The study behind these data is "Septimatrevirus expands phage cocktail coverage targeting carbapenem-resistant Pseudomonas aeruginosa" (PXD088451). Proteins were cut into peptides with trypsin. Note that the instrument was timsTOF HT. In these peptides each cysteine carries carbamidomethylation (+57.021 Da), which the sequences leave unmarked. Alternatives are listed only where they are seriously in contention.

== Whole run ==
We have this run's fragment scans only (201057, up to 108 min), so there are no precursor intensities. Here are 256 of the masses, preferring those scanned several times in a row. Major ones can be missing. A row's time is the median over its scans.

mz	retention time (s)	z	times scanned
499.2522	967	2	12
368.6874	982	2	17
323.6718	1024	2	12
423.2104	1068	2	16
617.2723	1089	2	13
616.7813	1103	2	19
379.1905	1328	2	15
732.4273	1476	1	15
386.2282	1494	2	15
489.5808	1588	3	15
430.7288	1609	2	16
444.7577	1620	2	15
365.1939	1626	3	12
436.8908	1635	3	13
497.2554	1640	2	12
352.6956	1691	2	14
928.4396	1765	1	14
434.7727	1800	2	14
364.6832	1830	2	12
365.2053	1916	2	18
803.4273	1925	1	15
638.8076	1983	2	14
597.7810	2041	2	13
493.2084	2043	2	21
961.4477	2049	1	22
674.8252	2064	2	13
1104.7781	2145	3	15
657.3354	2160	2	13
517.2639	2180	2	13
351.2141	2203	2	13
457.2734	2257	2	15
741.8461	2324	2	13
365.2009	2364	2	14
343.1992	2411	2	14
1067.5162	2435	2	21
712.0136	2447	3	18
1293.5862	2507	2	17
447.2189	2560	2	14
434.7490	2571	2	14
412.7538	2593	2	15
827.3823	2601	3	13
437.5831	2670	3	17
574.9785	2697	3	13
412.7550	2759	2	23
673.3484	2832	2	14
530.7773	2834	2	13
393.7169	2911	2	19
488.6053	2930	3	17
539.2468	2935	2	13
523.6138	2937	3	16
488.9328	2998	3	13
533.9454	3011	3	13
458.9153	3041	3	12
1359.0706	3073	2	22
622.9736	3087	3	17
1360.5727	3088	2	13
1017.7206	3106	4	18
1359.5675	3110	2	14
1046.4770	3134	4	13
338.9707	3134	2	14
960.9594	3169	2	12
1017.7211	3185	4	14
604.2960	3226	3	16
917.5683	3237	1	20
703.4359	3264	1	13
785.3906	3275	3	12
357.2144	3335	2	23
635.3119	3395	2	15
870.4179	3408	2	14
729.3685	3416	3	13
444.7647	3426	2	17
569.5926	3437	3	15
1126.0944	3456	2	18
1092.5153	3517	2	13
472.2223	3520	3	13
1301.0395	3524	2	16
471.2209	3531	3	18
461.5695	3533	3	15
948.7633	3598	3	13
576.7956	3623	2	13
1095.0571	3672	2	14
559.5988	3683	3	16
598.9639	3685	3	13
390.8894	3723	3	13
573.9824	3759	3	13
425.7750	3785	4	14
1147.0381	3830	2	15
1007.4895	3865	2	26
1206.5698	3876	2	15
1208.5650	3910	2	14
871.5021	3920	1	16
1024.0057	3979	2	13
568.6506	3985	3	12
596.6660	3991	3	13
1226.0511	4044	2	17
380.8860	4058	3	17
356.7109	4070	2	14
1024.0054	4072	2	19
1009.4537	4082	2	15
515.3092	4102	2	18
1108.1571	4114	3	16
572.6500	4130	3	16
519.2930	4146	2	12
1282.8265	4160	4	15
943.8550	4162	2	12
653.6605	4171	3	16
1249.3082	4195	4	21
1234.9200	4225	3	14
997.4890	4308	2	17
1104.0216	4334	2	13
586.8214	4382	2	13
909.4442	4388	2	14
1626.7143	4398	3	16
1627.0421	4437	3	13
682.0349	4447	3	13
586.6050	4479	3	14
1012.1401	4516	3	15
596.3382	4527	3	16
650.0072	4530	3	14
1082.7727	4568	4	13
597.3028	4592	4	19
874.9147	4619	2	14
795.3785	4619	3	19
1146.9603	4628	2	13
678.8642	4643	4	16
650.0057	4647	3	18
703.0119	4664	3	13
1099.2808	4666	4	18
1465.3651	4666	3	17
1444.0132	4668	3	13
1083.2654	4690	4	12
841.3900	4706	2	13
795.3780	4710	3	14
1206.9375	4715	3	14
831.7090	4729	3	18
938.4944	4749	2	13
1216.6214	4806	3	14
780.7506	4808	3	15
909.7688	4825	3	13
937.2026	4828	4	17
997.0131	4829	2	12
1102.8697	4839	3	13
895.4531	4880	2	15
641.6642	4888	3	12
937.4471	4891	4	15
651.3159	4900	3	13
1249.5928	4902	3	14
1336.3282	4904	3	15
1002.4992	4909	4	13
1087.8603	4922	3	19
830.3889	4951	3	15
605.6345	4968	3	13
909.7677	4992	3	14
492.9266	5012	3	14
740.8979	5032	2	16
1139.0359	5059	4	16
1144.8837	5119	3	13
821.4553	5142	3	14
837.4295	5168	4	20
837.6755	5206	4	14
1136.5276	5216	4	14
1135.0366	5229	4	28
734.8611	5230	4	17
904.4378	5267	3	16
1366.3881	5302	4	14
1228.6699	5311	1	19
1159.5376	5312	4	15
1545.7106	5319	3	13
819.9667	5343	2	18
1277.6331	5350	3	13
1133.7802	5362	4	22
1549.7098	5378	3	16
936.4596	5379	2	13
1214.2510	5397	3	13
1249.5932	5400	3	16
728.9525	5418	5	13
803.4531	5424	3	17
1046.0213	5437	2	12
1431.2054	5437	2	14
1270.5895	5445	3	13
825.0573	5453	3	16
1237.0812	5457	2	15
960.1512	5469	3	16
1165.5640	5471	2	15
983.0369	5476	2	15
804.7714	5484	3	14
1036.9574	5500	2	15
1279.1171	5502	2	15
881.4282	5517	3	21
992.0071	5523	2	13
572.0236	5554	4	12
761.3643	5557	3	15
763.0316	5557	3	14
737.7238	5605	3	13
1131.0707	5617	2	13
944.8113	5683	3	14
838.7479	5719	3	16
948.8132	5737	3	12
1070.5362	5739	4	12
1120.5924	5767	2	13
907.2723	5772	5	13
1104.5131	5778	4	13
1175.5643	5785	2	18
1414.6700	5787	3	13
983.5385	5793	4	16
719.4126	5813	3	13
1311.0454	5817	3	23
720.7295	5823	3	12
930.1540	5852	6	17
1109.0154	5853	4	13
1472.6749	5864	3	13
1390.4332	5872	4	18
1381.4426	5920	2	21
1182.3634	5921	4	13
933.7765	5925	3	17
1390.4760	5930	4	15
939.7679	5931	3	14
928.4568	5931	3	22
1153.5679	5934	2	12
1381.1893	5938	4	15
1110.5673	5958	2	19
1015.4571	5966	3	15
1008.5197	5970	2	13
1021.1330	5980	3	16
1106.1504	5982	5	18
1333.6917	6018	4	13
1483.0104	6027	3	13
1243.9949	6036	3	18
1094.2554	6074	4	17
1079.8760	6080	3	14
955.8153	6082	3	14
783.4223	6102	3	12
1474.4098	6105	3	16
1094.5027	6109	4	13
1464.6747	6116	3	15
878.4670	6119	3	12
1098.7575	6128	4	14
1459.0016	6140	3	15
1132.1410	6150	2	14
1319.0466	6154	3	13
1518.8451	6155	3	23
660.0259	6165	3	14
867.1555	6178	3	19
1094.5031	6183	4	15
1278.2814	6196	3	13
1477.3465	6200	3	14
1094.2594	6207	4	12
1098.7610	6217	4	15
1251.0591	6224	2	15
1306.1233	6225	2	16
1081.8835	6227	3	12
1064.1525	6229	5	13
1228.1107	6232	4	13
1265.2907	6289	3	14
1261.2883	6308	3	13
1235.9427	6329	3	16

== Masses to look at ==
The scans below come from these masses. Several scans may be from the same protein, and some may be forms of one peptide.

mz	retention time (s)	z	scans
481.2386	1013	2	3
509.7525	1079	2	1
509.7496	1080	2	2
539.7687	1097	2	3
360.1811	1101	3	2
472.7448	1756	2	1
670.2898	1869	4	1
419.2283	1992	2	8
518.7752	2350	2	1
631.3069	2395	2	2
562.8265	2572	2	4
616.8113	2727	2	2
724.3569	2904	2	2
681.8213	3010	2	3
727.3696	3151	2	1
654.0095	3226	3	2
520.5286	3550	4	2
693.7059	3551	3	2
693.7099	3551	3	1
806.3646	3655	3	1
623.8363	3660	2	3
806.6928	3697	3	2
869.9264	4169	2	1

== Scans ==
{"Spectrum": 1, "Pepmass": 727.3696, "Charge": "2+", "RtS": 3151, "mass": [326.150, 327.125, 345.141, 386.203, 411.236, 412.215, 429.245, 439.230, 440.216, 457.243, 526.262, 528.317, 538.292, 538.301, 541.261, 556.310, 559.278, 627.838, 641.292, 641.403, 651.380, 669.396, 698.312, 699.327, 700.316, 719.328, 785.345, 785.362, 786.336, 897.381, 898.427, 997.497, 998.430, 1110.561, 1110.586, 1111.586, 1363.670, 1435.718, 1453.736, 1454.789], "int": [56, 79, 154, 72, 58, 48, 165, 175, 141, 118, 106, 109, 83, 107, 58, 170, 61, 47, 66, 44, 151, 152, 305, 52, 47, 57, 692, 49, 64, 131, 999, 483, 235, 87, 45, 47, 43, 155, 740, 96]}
Annotation: {"326.150": "b5-H2O", "429.245": "a6", "439.230": "y3", "457.243": "b6", "526.262": "y4", "528.317": "a7", "538.301": "b7-H2O", "556.310": "b7", "641.292": "y5", "641.403": "a8", "651.380": "b8-H2O", "669.396": "b8", "698.312": "y6", "785.345": "y7", "898.427": "y8", "997.497": "y9", "1110.586": "y10", "1111.586": "y10 isotope", "1453.736": "precursor"}
Proposed peptides:
1. AGAGSLVLSGDSTYR (99%)

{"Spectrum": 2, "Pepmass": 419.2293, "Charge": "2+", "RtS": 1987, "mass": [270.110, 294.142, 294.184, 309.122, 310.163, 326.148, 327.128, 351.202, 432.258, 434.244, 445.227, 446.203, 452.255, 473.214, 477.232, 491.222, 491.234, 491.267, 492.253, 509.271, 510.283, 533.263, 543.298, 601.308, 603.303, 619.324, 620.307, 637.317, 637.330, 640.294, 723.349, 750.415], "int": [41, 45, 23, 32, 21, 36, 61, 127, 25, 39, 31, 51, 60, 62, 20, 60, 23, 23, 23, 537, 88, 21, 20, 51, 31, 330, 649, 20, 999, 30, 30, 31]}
Annotation: {"294.184": "y2", "310.163": "y6-H2O²⁺", "351.202": "y3", "434.244": "y4-H2O", "452.255": "y4", "509.271": "y5", "619.324": "y6-H2O", "620.307": "y6-NH3", "637.330": "y6", "750.415": "y7"}
Proposed peptides:
1. SIQGTGFK (99%)

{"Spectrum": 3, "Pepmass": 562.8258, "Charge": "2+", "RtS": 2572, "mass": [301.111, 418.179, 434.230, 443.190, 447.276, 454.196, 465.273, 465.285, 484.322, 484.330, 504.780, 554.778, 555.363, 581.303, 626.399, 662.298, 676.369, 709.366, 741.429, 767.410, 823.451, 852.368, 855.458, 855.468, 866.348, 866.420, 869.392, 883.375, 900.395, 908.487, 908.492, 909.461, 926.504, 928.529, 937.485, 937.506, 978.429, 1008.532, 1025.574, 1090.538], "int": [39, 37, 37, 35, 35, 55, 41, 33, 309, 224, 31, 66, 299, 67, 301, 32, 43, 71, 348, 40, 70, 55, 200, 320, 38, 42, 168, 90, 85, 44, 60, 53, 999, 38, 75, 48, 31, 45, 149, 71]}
Annotation: {"484.322": "y4", "504.780": "y10-NH3²⁺", "555.363": "y5", "626.399": "y6", "741.429": "y7", "855.468": "y8", "908.492": "y9-H2O", "926.504": "y9", "1025.574": "y10"}
Proposed peptides:
1. VVANDAAPIVR (99%)

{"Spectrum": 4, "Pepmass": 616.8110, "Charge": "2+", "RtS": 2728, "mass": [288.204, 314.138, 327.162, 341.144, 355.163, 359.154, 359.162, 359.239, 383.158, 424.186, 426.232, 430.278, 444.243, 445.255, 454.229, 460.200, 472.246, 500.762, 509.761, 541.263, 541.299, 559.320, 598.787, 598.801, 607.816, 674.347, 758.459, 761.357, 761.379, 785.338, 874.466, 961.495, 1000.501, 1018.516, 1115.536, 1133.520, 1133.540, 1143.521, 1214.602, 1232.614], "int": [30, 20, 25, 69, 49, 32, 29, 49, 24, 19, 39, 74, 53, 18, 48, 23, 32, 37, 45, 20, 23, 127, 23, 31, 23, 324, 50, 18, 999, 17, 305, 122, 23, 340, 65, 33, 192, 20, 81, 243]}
Annotation: {"288.204": "y2", "341.144": "b4-H2O", "359.154": "b4", "359.239": "y3", "430.278": "y4", "444.243": "a5", "454.229": "b5-H2O", "472.246": "b5", "500.762": "y10-H2O²⁺", "509.761": "y10²⁺", "541.263": "b6-H2O", "559.320": "y5", "674.347": "y6", "761.379": "y7", "785.338": "b8-H2O", "874.466": "y8", "961.495": "y9", "1000.501": "y10-H2O", "1018.516": "y10", "1115.536": "y11-H2O", "1133.540": "y11", "1232.614": "precursor"}
Proposed peptides:
1. VDGSLSDEAALR (99%)

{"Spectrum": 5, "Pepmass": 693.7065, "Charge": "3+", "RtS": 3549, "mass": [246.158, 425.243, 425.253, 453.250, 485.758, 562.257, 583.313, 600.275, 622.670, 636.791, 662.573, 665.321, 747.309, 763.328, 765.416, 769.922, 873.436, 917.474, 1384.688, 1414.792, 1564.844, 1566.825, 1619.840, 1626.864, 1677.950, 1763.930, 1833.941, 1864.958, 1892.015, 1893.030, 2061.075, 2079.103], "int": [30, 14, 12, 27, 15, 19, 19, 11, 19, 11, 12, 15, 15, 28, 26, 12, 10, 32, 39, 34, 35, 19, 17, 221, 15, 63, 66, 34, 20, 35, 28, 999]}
Annotation: {"246.158": "y2", "425.253": "a4", "453.250": "b4", "665.321": "b6", "765.416": "y14²⁺", "917.474": "b17²⁺", "1414.792": "y13", "1626.864": "y15", "1763.930": "y16", "1833.941": "b17", "1864.958": "y17", "2079.103": "precursor"}
Proposed peptides:
1. TLTHPN(deam)GLVVERPVGFDAR (85%)

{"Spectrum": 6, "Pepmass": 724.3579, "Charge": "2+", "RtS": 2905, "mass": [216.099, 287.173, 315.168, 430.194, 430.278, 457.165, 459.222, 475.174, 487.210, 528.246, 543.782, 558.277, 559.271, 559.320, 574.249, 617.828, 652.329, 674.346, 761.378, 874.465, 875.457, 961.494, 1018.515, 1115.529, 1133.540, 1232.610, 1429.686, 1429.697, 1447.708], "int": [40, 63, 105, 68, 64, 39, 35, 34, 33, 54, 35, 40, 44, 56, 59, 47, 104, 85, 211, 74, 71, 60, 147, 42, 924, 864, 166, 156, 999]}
Compared with scan 4, the neutral mass is about 215.09 Da heavier. The peaks in common include scan 4's y4, y5, y6, y7, y8, y9, y10 and y11. Shifted by that mass: that scan's b4 to 574.249 (b7 here).
Annotation: {"216.099": "b3", "287.173": "a4", "315.168": "b4", "430.194": "b5", "430.278": "y4", "459.222": "a6", "487.210": "b6", "559.320": "y5", "574.249": "b7", "652.329": "y13²⁺", "674.346": "y6", "761.378": "y7", "874.465": "y8", "961.494": "y9", "1018.515": "y10", "1115.529": "y11-H2O", "1133.540": "y11", "1232.610": "y12", "1447.708": "precursor"}
Proposed peptides:
1. SGAVDGSLSDEAALR (99%)

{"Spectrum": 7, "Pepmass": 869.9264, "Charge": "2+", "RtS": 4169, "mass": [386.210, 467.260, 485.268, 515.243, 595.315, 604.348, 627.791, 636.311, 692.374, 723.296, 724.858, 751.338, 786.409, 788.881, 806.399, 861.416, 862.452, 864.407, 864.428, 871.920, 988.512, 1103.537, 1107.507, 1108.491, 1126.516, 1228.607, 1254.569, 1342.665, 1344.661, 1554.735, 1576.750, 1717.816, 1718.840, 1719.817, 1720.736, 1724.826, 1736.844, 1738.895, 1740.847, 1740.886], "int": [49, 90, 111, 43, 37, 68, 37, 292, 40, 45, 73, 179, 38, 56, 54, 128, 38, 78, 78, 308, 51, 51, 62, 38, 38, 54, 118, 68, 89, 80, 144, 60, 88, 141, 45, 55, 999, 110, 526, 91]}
Annotation: {"467.260": "b5-H2O", "485.268": "b5", "627.791": "y11²⁺", "636.311": "y5", "751.338": "y6", "861.416": "precursor-NH3²⁺", "864.428": "y7", "988.512": "b10", "1103.537": "b11", "1107.507": "y10", "1254.569": "y11", "1554.735": "y14"}
Proposed peptides:
1. IANSVFGDAIDPSNYR (90%)

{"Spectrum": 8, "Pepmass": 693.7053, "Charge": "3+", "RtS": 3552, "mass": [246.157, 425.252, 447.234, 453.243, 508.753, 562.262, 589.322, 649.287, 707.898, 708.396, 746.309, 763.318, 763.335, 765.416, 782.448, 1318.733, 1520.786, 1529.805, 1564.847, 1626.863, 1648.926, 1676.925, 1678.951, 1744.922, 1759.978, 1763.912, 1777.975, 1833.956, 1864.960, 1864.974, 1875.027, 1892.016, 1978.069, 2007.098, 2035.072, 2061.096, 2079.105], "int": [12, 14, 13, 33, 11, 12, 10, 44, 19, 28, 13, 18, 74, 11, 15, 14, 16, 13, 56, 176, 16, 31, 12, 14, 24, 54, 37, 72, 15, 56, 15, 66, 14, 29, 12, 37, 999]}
Annotation: {"246.157": "y2", "425.252": "a4", "453.243": "b4", "707.898": "y13²⁺", "708.396": "b13²⁺", "765.416": "y14²⁺", "1318.733": "b12", "1529.805": "y14", "1626.863": "y15", "1763.912": "y16", "1833.956": "b17", "1864.960": "y17", "1978.069": "y18", "2079.105": "precursor"}
Proposed peptides:
1. TLTHPN(deam)GLVVERPVGFDAR (40%)

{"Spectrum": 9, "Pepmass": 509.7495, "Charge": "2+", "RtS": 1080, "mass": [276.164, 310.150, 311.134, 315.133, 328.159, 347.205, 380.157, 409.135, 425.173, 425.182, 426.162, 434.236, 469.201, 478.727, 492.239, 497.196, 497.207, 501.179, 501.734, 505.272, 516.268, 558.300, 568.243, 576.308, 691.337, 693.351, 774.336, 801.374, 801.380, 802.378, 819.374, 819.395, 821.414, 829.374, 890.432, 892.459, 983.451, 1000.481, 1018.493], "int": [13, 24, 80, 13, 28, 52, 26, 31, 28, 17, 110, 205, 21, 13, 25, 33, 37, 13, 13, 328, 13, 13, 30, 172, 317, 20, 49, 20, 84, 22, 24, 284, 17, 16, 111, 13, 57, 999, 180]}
Annotation: {"276.164": "y2", "310.150": "b3-H2O", "311.134": "b3-NH3", "328.159": "b3", "347.205": "y3", "425.182": "b4-H2O", "426.162": "b4-NH3", "434.236": "y4", "497.196": "b5-NH3", "505.272": "y5", "558.300": "y6-H2O", "576.308": "y6", "691.337": "y7", "801.380": "y8-H2O", "802.378": "y8-H2O isotope", "819.395": "y8", "890.432": "y9", "1018.493": "precursor"}
Proposed peptides:
1. QAQDAASATR (99%)

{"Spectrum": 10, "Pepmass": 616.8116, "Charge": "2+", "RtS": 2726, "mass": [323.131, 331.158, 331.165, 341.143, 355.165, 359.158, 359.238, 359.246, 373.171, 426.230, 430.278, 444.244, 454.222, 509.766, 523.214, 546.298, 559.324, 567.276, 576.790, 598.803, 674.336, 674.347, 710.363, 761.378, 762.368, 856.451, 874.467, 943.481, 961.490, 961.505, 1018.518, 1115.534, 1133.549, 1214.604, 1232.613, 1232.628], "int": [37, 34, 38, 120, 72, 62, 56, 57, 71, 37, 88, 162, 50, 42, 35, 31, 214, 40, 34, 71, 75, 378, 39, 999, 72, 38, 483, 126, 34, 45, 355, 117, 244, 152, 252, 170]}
Same precursor as scan 4 and at about the same time. The peaks in common include scan 4's y5, y6, y7, y8, y9, y10, y10²⁺ and y11.
Annotation: {"341.143": "b4-H2O", "359.158": "b4", "359.238": "y3", "373.171": "internal DGSL", "430.278": "y4", "454.222": "b5-H2O", "509.766": "y10²⁺", "559.324": "y5", "567.276": "y11²⁺", "674.347": "y6", "761.378": "y7", "856.451": "y8-H2O", "874.467": "y8", "943.481": "y9-H2O", "961.490": "y9", "1018.518": "y10", "1115.534": "y11-H2O", "1133.549": "y11", "1232.613": "precursor"}
Proposed peptides:
1. VDGSLSDEAALR (99%)

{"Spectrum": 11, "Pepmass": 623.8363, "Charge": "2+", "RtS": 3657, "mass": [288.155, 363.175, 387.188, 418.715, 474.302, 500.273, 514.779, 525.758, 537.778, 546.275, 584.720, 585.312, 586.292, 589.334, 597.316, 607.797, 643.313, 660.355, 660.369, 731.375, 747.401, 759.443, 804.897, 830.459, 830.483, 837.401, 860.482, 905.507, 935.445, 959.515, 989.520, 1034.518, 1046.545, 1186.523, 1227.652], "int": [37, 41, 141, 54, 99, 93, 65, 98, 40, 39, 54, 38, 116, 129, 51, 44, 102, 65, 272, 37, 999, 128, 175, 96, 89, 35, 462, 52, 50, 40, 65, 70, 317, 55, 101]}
Annotation: {"387.188": "b4", "474.302": "y4", "500.273": "b5", "514.779": "y10-H2O²⁺", "589.334": "y5", "660.369": "y6", "747.401": "y7", "860.482": "y8", "989.520": "y9", "1046.545": "y10"}
Proposed peptides:
1. SIGEISADSLVR (99%)

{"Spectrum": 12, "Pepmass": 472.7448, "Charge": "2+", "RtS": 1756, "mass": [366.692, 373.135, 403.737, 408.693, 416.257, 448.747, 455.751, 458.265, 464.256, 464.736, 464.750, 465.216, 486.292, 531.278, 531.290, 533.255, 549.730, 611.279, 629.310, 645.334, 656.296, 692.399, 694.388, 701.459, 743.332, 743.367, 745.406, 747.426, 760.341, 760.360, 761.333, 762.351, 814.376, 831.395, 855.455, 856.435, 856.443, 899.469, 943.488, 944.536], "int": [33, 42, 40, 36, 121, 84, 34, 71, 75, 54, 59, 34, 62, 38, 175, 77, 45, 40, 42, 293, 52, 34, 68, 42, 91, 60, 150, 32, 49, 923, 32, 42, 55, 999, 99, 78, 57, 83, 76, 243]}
Annotation: {"531.290": "y4", "645.334": "y5", "743.332": "y6-NH3", "760.360": "y6", "814.376": "y7-NH3", "831.395": "y7"}
Proposed peptides:
1. LADNDQLR (99%)

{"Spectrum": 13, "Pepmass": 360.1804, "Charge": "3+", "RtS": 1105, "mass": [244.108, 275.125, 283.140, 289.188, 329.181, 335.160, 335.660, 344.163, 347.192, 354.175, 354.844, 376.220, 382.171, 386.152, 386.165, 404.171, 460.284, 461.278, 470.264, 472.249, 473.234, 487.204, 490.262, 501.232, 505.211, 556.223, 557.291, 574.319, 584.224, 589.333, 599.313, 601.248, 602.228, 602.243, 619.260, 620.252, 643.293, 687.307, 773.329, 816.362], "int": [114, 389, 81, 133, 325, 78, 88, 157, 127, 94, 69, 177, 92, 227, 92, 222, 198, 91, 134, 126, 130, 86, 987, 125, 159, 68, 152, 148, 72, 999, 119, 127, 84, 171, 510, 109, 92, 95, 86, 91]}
Annotation: {"244.108": "b4-H2O²⁺", "275.125": "b2", "329.181": "y3-H2O", "347.192": "y3", "354.175": "precursor-H2O³⁺", "386.152": "b3-H2O", "404.171": "b3", "460.284": "y4", "487.204": "b4-H2O", "505.211": "b4", "557.291": "y5-NH3", "574.319": "y5", "601.248": "b5-H2O", "602.228": "b5-NH3", "619.260": "b5"}
Proposed peptides:
1. HHETNLEAK (98%)

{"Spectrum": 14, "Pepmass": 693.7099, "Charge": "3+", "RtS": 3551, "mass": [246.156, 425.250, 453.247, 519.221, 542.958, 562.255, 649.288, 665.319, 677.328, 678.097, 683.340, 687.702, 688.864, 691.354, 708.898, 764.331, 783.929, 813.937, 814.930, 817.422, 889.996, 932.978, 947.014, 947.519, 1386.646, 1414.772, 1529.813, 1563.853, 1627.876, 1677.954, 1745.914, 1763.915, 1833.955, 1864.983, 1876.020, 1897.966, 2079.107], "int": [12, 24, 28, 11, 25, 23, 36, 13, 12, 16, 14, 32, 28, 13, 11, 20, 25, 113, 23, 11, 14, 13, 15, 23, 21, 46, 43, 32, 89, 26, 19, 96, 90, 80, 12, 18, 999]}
Same precursor as scan 5 and at about the same time. Shared peaks include scan 5's b4, b6, b17, y2, y13, y16 and y17.
Annotation: {"246.156": "y2", "425.250": "a4", "453.247": "b4", "665.319": "b6", "687.702": "precursor-H2O³⁺", "813.937": "y15²⁺", "817.422": "b8-H2O", "932.978": "y17²⁺", "1414.772": "y13", "1529.813": "y14", "1745.914": "y16-H2O", "1763.915": "y16", "1833.955": "b17", "1864.983": "y17", "2079.107": "precursor"}
Proposed peptides:
1. TLTHPN(deam)GLVVERPVGFDAR (85%)

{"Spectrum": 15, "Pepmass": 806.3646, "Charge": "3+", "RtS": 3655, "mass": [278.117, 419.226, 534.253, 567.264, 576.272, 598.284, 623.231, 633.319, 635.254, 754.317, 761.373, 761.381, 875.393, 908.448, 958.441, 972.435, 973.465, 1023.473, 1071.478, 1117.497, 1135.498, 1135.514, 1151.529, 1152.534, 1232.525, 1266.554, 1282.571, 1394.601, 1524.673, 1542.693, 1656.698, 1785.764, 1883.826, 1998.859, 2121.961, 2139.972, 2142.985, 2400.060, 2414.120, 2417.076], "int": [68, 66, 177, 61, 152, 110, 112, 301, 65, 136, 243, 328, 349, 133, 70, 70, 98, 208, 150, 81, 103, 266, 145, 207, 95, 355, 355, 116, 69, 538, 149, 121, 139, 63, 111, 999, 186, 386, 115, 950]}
Annotation: {"278.117": "b2", "419.226": "y4", "534.253": "y5", "567.264": "y10-H2O²⁺", "576.272": "y10²⁺", "598.284": "internal PDKDAA", "633.319": "y6", "635.254": "internal PYMQD", "761.381": "y7", "875.393": "b8", "908.448": "y8", "972.435": "b9", "1023.473": "y9", "1117.497": "b10-H2O", "1135.498": "b10", "1151.529": "y10", "1152.534": "y10 isotope", "1266.554": "b11", "1282.571": "y11", "1394.601": "b12", "1524.673": "y13-H2O", "1542.693": "y13", "1656.698": "b14", "1883.826": "b16", "1998.859": "b17", "2121.961": "y19-H2O", "2139.972": "y19", "2417.076": "precursor"}
Proposed peptides:
1. YNPDKDAAPYMQDFQVDTNGK (99%)

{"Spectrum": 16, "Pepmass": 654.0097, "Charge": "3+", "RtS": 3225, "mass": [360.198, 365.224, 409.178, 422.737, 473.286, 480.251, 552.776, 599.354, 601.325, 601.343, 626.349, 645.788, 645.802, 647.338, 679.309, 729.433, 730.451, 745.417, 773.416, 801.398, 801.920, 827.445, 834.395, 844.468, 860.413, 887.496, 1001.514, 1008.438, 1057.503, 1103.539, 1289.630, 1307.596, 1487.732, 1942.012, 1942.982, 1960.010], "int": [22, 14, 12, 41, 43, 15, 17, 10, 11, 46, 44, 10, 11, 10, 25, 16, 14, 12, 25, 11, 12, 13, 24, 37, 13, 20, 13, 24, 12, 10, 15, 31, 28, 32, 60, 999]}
Annotation: {"360.198": "y3", "365.224": "y6²⁺", "422.737": "y7²⁺", "473.286": "y4", "480.251": "y8²⁺", "601.343": "y5", "626.349": "b6", "729.433": "y6", "745.417": "a7", "773.416": "b7", "827.445": "y7-NH3", "844.468": "y7", "1001.514": "b9", "1057.503": "y9-NH3", "1487.732": "b13", "1960.010": "precursor"}
Proposed peptides:
1. AMRPVAFIDDDKQIANR (99%)

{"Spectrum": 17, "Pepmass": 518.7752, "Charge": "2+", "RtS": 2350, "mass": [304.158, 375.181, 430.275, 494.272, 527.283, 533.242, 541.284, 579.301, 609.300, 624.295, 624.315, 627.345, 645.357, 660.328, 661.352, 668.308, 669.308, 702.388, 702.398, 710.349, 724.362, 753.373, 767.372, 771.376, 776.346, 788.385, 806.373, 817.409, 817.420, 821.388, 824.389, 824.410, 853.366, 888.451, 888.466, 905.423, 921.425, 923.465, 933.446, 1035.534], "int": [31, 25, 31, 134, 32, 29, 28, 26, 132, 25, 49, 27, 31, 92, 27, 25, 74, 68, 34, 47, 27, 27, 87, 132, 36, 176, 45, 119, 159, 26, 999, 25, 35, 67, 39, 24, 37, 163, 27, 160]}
Annotation: {"375.181": "y7-H2O²⁺", "494.272": "y4", "609.300": "y5", "710.349": "y6", "767.372": "y7", "806.373": "y8-H2O", "824.389": "y8", "923.465": "y9"}
Proposed peptides:
1. LVGGTDGYVR (99%)

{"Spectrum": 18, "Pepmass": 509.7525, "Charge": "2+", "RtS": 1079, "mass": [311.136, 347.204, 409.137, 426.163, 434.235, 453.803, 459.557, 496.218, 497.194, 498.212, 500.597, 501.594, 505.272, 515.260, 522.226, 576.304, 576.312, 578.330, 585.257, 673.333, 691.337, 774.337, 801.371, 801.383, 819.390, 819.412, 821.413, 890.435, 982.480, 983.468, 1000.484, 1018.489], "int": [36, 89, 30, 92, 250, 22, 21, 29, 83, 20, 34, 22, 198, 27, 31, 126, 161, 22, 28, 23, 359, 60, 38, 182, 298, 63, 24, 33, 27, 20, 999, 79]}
The same precursor as scan 9 and at about the same time. The peaks in common include scan 9's y3, y4, y5, y6, y7, y8 and y9.
Annotation: {"311.136": "b3-NH3", "347.204": "y3", "426.163": "b4-NH3", "434.235": "y4", "496.218": "b5-H2O", "497.194": "b5-NH3", "505.272": "y5", "576.312": "y6", "585.257": "b6", "673.333": "y7-H2O", "691.337": "y7", "801.383": "y8-H2O", "819.390": "y8", "890.435": "y9", "1018.489": "precursor"}
Proposed peptides:
1. QAQDAASATR (99%)

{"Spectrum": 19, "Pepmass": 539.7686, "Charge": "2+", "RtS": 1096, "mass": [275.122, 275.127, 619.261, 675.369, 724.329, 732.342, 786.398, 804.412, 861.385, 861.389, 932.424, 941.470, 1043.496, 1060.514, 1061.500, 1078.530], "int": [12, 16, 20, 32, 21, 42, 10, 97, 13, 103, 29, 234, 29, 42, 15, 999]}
Annotation: {"275.127": "b2", "619.261": "b5", "675.369": "y6", "732.342": "b6", "786.398": "y7-H2O", "804.412": "y7", "861.385": "b7", "932.424": "b8", "941.470": "y8", "1078.530": "precursor"}
Proposed peptides:
1. HHETNLEAK (99%)

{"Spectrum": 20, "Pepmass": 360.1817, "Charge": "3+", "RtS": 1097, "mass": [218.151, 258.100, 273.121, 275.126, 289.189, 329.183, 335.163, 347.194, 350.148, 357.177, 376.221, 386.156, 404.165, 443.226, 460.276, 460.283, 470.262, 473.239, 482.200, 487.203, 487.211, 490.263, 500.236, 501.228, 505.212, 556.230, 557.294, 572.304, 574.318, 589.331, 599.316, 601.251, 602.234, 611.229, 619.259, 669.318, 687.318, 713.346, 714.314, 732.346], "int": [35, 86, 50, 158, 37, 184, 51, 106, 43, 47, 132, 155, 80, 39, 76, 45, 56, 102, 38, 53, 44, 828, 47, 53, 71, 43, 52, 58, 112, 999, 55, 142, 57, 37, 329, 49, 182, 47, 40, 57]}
Same neutral mass as scan 19, in a different charge state and at about the same time. The peaks in common include that scan's b2, b5 and b6.
Annotation: {"218.151": "y2", "275.126": "b2", "329.183": "y3-H2O", "347.194": "y3", "357.177": "internal NLE", "386.156": "b3-H2O", "404.165": "b3", "460.276": "y4", "482.200": "internal HETN", "487.203": "b4-H2O", "505.212": "b4", "557.294": "y5-NH3", "574.318": "y5", "601.251": "b5-H2O", "602.234": "b5-NH3", "619.259": "b5", "732.346": "b6"}
Proposed peptides:
1. HHETNLEAK (99%)

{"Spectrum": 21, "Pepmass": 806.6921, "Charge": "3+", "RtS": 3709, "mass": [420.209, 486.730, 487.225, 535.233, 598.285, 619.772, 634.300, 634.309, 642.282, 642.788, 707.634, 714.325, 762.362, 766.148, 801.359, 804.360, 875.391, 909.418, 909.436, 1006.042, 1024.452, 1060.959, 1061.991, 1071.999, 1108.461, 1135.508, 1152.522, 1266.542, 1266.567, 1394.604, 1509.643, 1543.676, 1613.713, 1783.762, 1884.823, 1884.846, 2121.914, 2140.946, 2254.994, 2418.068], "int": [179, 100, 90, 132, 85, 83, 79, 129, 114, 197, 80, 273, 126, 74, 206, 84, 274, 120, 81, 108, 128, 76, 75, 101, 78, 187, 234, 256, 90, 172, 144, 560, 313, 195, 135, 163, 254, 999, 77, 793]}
Compared with scan 15, the neutral mass is about 0.98 Da heavier. The peaks in common include that scan's b8, b10, b11 and b12. Moved by the same mass: scan 15's y4 to 420.209, y5 to 535.233, y6 to 634.300, y7 to 762.362, y8 to 909.436.
Annotation: {"420.209": "y4", "486.730": "b9²⁺", "535.233": "y5", "598.285": "internal PDKDAA", "634.300": "y6", "642.282": "y11²⁺", "714.325": "y19³⁺", "762.362": "y7", "804.360": "b7", "875.391": "b8", "909.436": "y8", "1024.452": "y9", "1061.991": "y19-H2O²⁺", "1135.508": "b10", "1152.522": "y10", "1266.542": "b11", "1394.604": "b12", "1509.643": "b13", "1543.676": "y13", "1783.762": "y16-NH3", "2140.946": "y19", "2254.994": "y20", "2418.068": "precursor"}
Proposed peptides:
1. YNPDKDAAPYMQDFQVDTN(deam)GK (95%)

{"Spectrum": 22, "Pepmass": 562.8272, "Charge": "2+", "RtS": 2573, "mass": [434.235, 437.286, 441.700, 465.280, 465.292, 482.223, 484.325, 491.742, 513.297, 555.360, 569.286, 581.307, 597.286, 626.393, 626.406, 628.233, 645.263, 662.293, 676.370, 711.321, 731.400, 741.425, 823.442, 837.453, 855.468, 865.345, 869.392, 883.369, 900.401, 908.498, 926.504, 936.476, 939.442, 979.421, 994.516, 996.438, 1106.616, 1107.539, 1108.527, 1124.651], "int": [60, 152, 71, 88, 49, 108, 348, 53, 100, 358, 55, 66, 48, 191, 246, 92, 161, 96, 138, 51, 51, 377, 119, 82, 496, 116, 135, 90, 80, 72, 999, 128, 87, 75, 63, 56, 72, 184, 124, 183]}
The same precursor as scan 3 and at about the same time. The peaks in common include that scan's y4, y5, y6, y7, y8 and y9.
Annotation: {"482.223": "b5-NH3", "484.325": "y4", "555.360": "y5", "626.393": "y6", "741.425": "y7", "837.453": "y8-H2O", "855.468": "y8", "908.498": "y9-H2O", "926.504": "y9"}
Proposed peptides:
1. VVANDAAPIVR (99%)

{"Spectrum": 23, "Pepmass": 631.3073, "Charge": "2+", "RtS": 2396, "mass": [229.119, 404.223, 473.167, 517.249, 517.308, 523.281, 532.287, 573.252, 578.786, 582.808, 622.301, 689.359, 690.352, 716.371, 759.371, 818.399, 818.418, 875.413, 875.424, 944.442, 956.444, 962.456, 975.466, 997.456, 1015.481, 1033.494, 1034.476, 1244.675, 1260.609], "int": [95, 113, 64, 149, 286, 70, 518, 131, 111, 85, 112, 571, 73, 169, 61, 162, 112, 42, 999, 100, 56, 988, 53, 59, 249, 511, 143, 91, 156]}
Annotation: {"229.119": "b2", "404.223": "y3", "517.249": "y10²⁺", "517.308": "y4", "573.252": "b6", "622.301": "precursor-H2O²⁺", "689.359": "y6", "818.399": "y7", "875.424": "y8", "944.442": "y9-H2O", "962.456": "y9", "1015.481": "y10-H2O", "1033.494": "y10"}
Proposed peptides:
1. DIASGEGDLTQR (99%)

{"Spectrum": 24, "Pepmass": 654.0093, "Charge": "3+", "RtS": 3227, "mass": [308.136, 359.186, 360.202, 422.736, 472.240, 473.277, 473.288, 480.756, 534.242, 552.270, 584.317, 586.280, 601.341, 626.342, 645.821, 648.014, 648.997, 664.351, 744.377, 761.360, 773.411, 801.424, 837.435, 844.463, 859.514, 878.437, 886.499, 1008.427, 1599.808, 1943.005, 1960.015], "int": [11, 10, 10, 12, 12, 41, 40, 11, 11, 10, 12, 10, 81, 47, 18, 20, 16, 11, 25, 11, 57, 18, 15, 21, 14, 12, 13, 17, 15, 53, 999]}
Same precursor as scan 16 and at about the same time. Recurring here: scan 16's b6, b7, y3, y4, y5, y7 and y7²⁺.
Annotation: {"359.186": "b3", "360.202": "y3", "422.736": "y7²⁺", "473.288": "y4", "584.317": "y5-NH3", "601.341": "y5", "626.342": "b6", "648.014": "precursor-H2O³⁺", "744.377": "b13²⁺", "773.411": "b7", "801.424": "y14²⁺", "844.463": "y7", "886.499": "b8", "1960.015": "precursor"}
Proposed peptides:
1. AMRPVAFIDDDKQIANR (99%)

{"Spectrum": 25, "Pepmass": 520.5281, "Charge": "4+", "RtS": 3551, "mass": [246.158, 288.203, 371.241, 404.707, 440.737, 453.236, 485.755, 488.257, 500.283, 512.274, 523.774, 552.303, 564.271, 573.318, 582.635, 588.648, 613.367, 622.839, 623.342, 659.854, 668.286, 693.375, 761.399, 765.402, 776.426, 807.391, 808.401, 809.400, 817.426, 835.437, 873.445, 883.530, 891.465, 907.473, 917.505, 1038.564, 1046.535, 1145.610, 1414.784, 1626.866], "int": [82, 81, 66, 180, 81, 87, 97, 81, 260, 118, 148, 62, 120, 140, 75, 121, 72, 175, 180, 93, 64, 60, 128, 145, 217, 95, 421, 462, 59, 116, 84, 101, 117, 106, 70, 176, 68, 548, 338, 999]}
Same neutral mass as scan 5, at another charge and at about the same time. The peaks in common include that scan's y2, y13, y14²⁺ and y15.
Annotation: {"246.158": "y2", "523.774": "y9²⁺", "573.318": "y10²⁺", "588.648": "y16³⁺", "622.839": "y11²⁺", "623.342": "y11²⁺ isotope", "659.854": "b12²⁺", "761.399": "y7", "765.402": "y14²⁺", "817.426": "b8-H2O", "835.437": "b8", "873.445": "y16-H2O²⁺", "917.505": "y8", "1046.535": "y9", "1145.610": "y10", "1414.784": "y13", "1626.866": "y15"}
Proposed peptides:
1. TLTHPN(deam)GLVVERPVGFDAR (95%)

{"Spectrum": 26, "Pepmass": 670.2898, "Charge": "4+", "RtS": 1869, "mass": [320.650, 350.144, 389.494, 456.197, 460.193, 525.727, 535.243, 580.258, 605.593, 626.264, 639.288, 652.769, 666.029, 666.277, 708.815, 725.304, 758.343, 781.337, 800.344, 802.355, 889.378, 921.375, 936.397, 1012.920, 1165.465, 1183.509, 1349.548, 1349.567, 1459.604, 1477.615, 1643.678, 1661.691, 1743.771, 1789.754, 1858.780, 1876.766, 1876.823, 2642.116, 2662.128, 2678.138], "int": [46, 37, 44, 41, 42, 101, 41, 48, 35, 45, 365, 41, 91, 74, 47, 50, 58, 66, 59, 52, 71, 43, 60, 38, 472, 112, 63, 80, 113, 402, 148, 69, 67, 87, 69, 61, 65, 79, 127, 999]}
Annotation: {"350.144": "internal PHD", "460.193": "b7-NH3²⁺", "525.727": "b8²⁺", "626.264": "b16³⁺", "639.288": "y5", "666.029": "precursor-NH3⁴⁺", "666.277": "b11-H2O²⁺", "708.815": "y12²⁺", "781.337": "b6-H2O", "802.355": "y6", "889.378": "y7", "936.397": "b7", "1165.465": "b9", "1183.509": "y10-H2O", "1349.548": "b11", "1459.604": "b12-H2O", "1477.615": "b12", "1643.678": "b14-H2O", "1661.691": "b14", "1789.754": "b15", "1858.780": "b16-H2O", "1876.766": "b16", "2678.138": "precursor"}
Proposed peptides:
1. RNDYYSHNDPSQPSQSYPHDDR (90%)

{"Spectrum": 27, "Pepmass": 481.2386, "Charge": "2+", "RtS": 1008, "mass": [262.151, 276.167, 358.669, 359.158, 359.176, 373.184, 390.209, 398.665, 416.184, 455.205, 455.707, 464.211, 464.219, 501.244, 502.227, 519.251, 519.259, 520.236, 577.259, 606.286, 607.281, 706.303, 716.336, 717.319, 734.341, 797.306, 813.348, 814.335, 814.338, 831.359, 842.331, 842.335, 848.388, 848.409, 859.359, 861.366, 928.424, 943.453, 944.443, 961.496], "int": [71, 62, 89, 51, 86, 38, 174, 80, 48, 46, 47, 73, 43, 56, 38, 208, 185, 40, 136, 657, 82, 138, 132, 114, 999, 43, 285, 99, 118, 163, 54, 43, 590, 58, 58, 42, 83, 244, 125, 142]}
Annotation: {"262.151": "y2", "358.669": "y6-H2O²⁺", "359.158": "y6-NH3²⁺", "373.184": "y3-NH3", "390.209": "y3", "416.184": "y7-NH3²⁺", "501.244": "y4-H2O", "502.227": "y4-NH3", "519.251": "y4", "606.286": "y5", "716.336": "y6-H2O", "717.319": "y6-NH3", "734.341": "y6", "831.359": "y7-NH3", "848.388": "y7"}
Proposed peptides:
1. LNQSEQSR (99%)

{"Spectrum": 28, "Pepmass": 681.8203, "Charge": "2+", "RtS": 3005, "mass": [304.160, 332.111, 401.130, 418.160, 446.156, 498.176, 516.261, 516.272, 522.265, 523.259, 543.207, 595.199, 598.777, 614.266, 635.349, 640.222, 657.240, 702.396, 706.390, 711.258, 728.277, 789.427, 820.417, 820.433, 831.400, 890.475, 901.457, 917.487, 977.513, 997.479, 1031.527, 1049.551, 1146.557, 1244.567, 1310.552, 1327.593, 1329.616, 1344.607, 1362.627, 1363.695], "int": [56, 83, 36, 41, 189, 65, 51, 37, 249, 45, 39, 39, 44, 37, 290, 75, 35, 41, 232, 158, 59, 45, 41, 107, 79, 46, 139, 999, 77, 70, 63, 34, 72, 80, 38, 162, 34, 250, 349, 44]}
Annotation: {"304.160": "y2", "332.111": "b3", "418.160": "a4", "446.156": "b4", "516.272": "y9²⁺", "522.265": "y4", "543.207": "b5", "635.349": "y5", "640.222": "b6-NH3", "657.240": "b6", "706.390": "y6", "711.258": "b7-NH3", "728.277": "b7", "820.433": "y7", "917.487": "y8", "1031.527": "y9", "1146.557": "y10", "1244.567": "y11-NH3", "1362.627": "precursor"}
Proposed peptides:
1. TDDNPNALAFER (99%)

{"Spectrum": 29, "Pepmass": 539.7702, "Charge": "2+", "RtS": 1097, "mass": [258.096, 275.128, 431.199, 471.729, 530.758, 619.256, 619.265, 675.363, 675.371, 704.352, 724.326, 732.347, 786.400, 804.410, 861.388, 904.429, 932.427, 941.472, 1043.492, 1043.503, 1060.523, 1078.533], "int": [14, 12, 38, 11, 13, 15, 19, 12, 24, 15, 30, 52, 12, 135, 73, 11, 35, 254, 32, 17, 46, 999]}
Same neutral mass as scan 20, in a different charge state and at about the same time. Shared peaks include that scan's b2, b5 and b6.
Annotation: {"275.128": "b2", "431.199": "b7²⁺", "530.758": "precursor-H2O²⁺", "619.256": "b5", "675.363": "y6", "704.352": "a6", "732.347": "b6", "786.400": "y7-H2O", "804.410": "y7", "861.388": "b7", "904.429": "a8", "932.427": "b8", "941.472": "y8", "1078.533": "precursor"}
Proposed peptides:
1. HHETNLEAK (99%)

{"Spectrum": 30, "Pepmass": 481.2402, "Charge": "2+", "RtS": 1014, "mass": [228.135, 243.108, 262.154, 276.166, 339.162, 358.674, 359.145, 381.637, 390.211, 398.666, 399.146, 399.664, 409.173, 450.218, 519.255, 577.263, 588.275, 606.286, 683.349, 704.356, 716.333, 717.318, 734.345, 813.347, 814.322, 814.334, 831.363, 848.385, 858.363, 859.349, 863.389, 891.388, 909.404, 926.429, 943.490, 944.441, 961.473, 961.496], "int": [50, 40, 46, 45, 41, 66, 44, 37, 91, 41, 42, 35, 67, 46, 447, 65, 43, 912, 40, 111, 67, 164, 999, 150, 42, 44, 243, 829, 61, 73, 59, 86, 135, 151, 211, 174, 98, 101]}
The same precursor as scan 27 and at about the same time. Recurring here: that scan's y2, y3, y4, y5, y6 and y7.
Annotation: {"228.135": "b2", "243.108": "internal NQ", "262.154": "y2", "358.674": "y6-H2O²⁺", "390.211": "y3", "519.255": "y4", "588.275": "y5-H2O", "606.286": "y5", "716.333": "y6-H2O", "717.318": "y6-NH3", "734.345": "y6", "831.363": "y7-NH3", "848.385": "y7", "961.473": "precursor"}
Proposed peptides:
1. LNQSEQSR (99%)

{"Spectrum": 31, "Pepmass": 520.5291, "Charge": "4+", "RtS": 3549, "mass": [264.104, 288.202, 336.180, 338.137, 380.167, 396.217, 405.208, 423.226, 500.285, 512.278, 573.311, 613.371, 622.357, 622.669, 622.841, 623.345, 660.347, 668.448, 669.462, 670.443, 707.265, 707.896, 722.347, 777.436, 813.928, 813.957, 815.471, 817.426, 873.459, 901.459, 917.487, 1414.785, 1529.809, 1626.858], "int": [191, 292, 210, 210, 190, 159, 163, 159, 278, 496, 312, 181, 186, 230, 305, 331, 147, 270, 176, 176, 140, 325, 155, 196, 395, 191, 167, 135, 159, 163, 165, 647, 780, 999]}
Same precursor as scan 25 and at about the same time. Recurring here: that scan's y8, y10²⁺, y11²⁺, y13 and y15.
Annotation: {"573.311": "y10²⁺", "622.841": "y11²⁺", "623.345": "y11²⁺ isotope", "707.896": "y13²⁺", "722.347": "b7", "777.436": "b15-H2O²⁺", "813.928": "y15²⁺", "817.426": "b8-H2O", "873.459": "y16-H2O²⁺", "917.487": "y8", "1414.785": "y13", "1529.809": "y14", "1626.858": "y15"}
Proposed peptides:
1. TLTHPN(deam)GLVVERPVGFDAR (85%)

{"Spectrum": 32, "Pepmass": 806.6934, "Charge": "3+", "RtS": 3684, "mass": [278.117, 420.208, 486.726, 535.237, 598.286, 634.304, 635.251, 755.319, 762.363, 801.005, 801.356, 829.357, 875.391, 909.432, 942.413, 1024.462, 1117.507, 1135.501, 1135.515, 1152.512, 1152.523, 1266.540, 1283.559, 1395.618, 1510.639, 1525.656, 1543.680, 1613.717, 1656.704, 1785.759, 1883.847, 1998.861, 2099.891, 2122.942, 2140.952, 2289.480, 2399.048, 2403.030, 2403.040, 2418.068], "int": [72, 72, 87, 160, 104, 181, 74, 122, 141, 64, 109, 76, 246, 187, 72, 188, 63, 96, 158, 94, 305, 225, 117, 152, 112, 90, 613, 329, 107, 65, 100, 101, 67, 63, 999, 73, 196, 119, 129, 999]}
The same precursor as scan 21 and at about the same time. The peaks in common include that scan's y5, y6, y7, y8, y9, y10, y13 and y19.
Annotation: {"278.117": "b2", "420.208": "y4", "486.726": "b9²⁺", "535.237": "y5", "598.286": "internal PDKDAA", "634.304": "y6", "635.251": "internal PYMQD", "755.319": "b13²⁺", "762.363": "y7", "801.005": "precursor-NH3³⁺", "875.391": "b8", "909.432": "y8", "942.413": "b16²⁺", "1024.462": "y9", "1117.507": "b10-H2O", "1135.501": "b10", "1152.512": "y10", "1266.540": "b11", "1283.559": "y11", "1525.656": "y13-H2O", "1543.680": "y13", "1656.704": "b14", "1883.847": "b16", "1998.861": "b17", "2099.891": "b18", "2122.942": "y19-H2O", "2140.952": "y19", "2418.068": "precursor"}
Proposed peptides:
1. YNPDKDAAPYMQDFQVDTN(deam)GK (95%)

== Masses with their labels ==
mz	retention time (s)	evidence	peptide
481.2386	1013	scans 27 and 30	LNQSEQSR
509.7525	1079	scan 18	QAQDAASATR
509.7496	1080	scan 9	QAQDAASATR
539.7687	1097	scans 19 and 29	HHETNLEAK
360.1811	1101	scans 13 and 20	HHETNLEAK
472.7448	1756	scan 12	LADNDQLR
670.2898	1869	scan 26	RNDYYSHNDPSQPSQSYPHDDR
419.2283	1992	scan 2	SIQGTGFK
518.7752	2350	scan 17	LVGGTDGYVR
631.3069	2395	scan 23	DIASGEGDLTQR
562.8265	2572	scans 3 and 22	VVANDAAPIVR
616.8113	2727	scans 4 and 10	VDGSLSDEAALR
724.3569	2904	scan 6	SGAVDGSLSDEAALR
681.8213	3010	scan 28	TDDNPNALAFER
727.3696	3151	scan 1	AGAGSLVLSGDSTYR
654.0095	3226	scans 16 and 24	AMRPVAFIDDDKQIANR
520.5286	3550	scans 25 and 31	TLTHPN(deam)GLVVERPVGFDAR
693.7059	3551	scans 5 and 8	TLTHPN(deam)GLVVERPVGFDAR
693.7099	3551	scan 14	TLTHPN(deam)GLVVERPVGFDAR
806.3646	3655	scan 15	YNPDKDAAPYMQDFQVDTNGK
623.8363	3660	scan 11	SIGEISADSLVR
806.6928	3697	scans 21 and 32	YNPDKDAAPYMQDFQVDTN(deam)GK
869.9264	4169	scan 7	IANSVFGDAIDPSNYR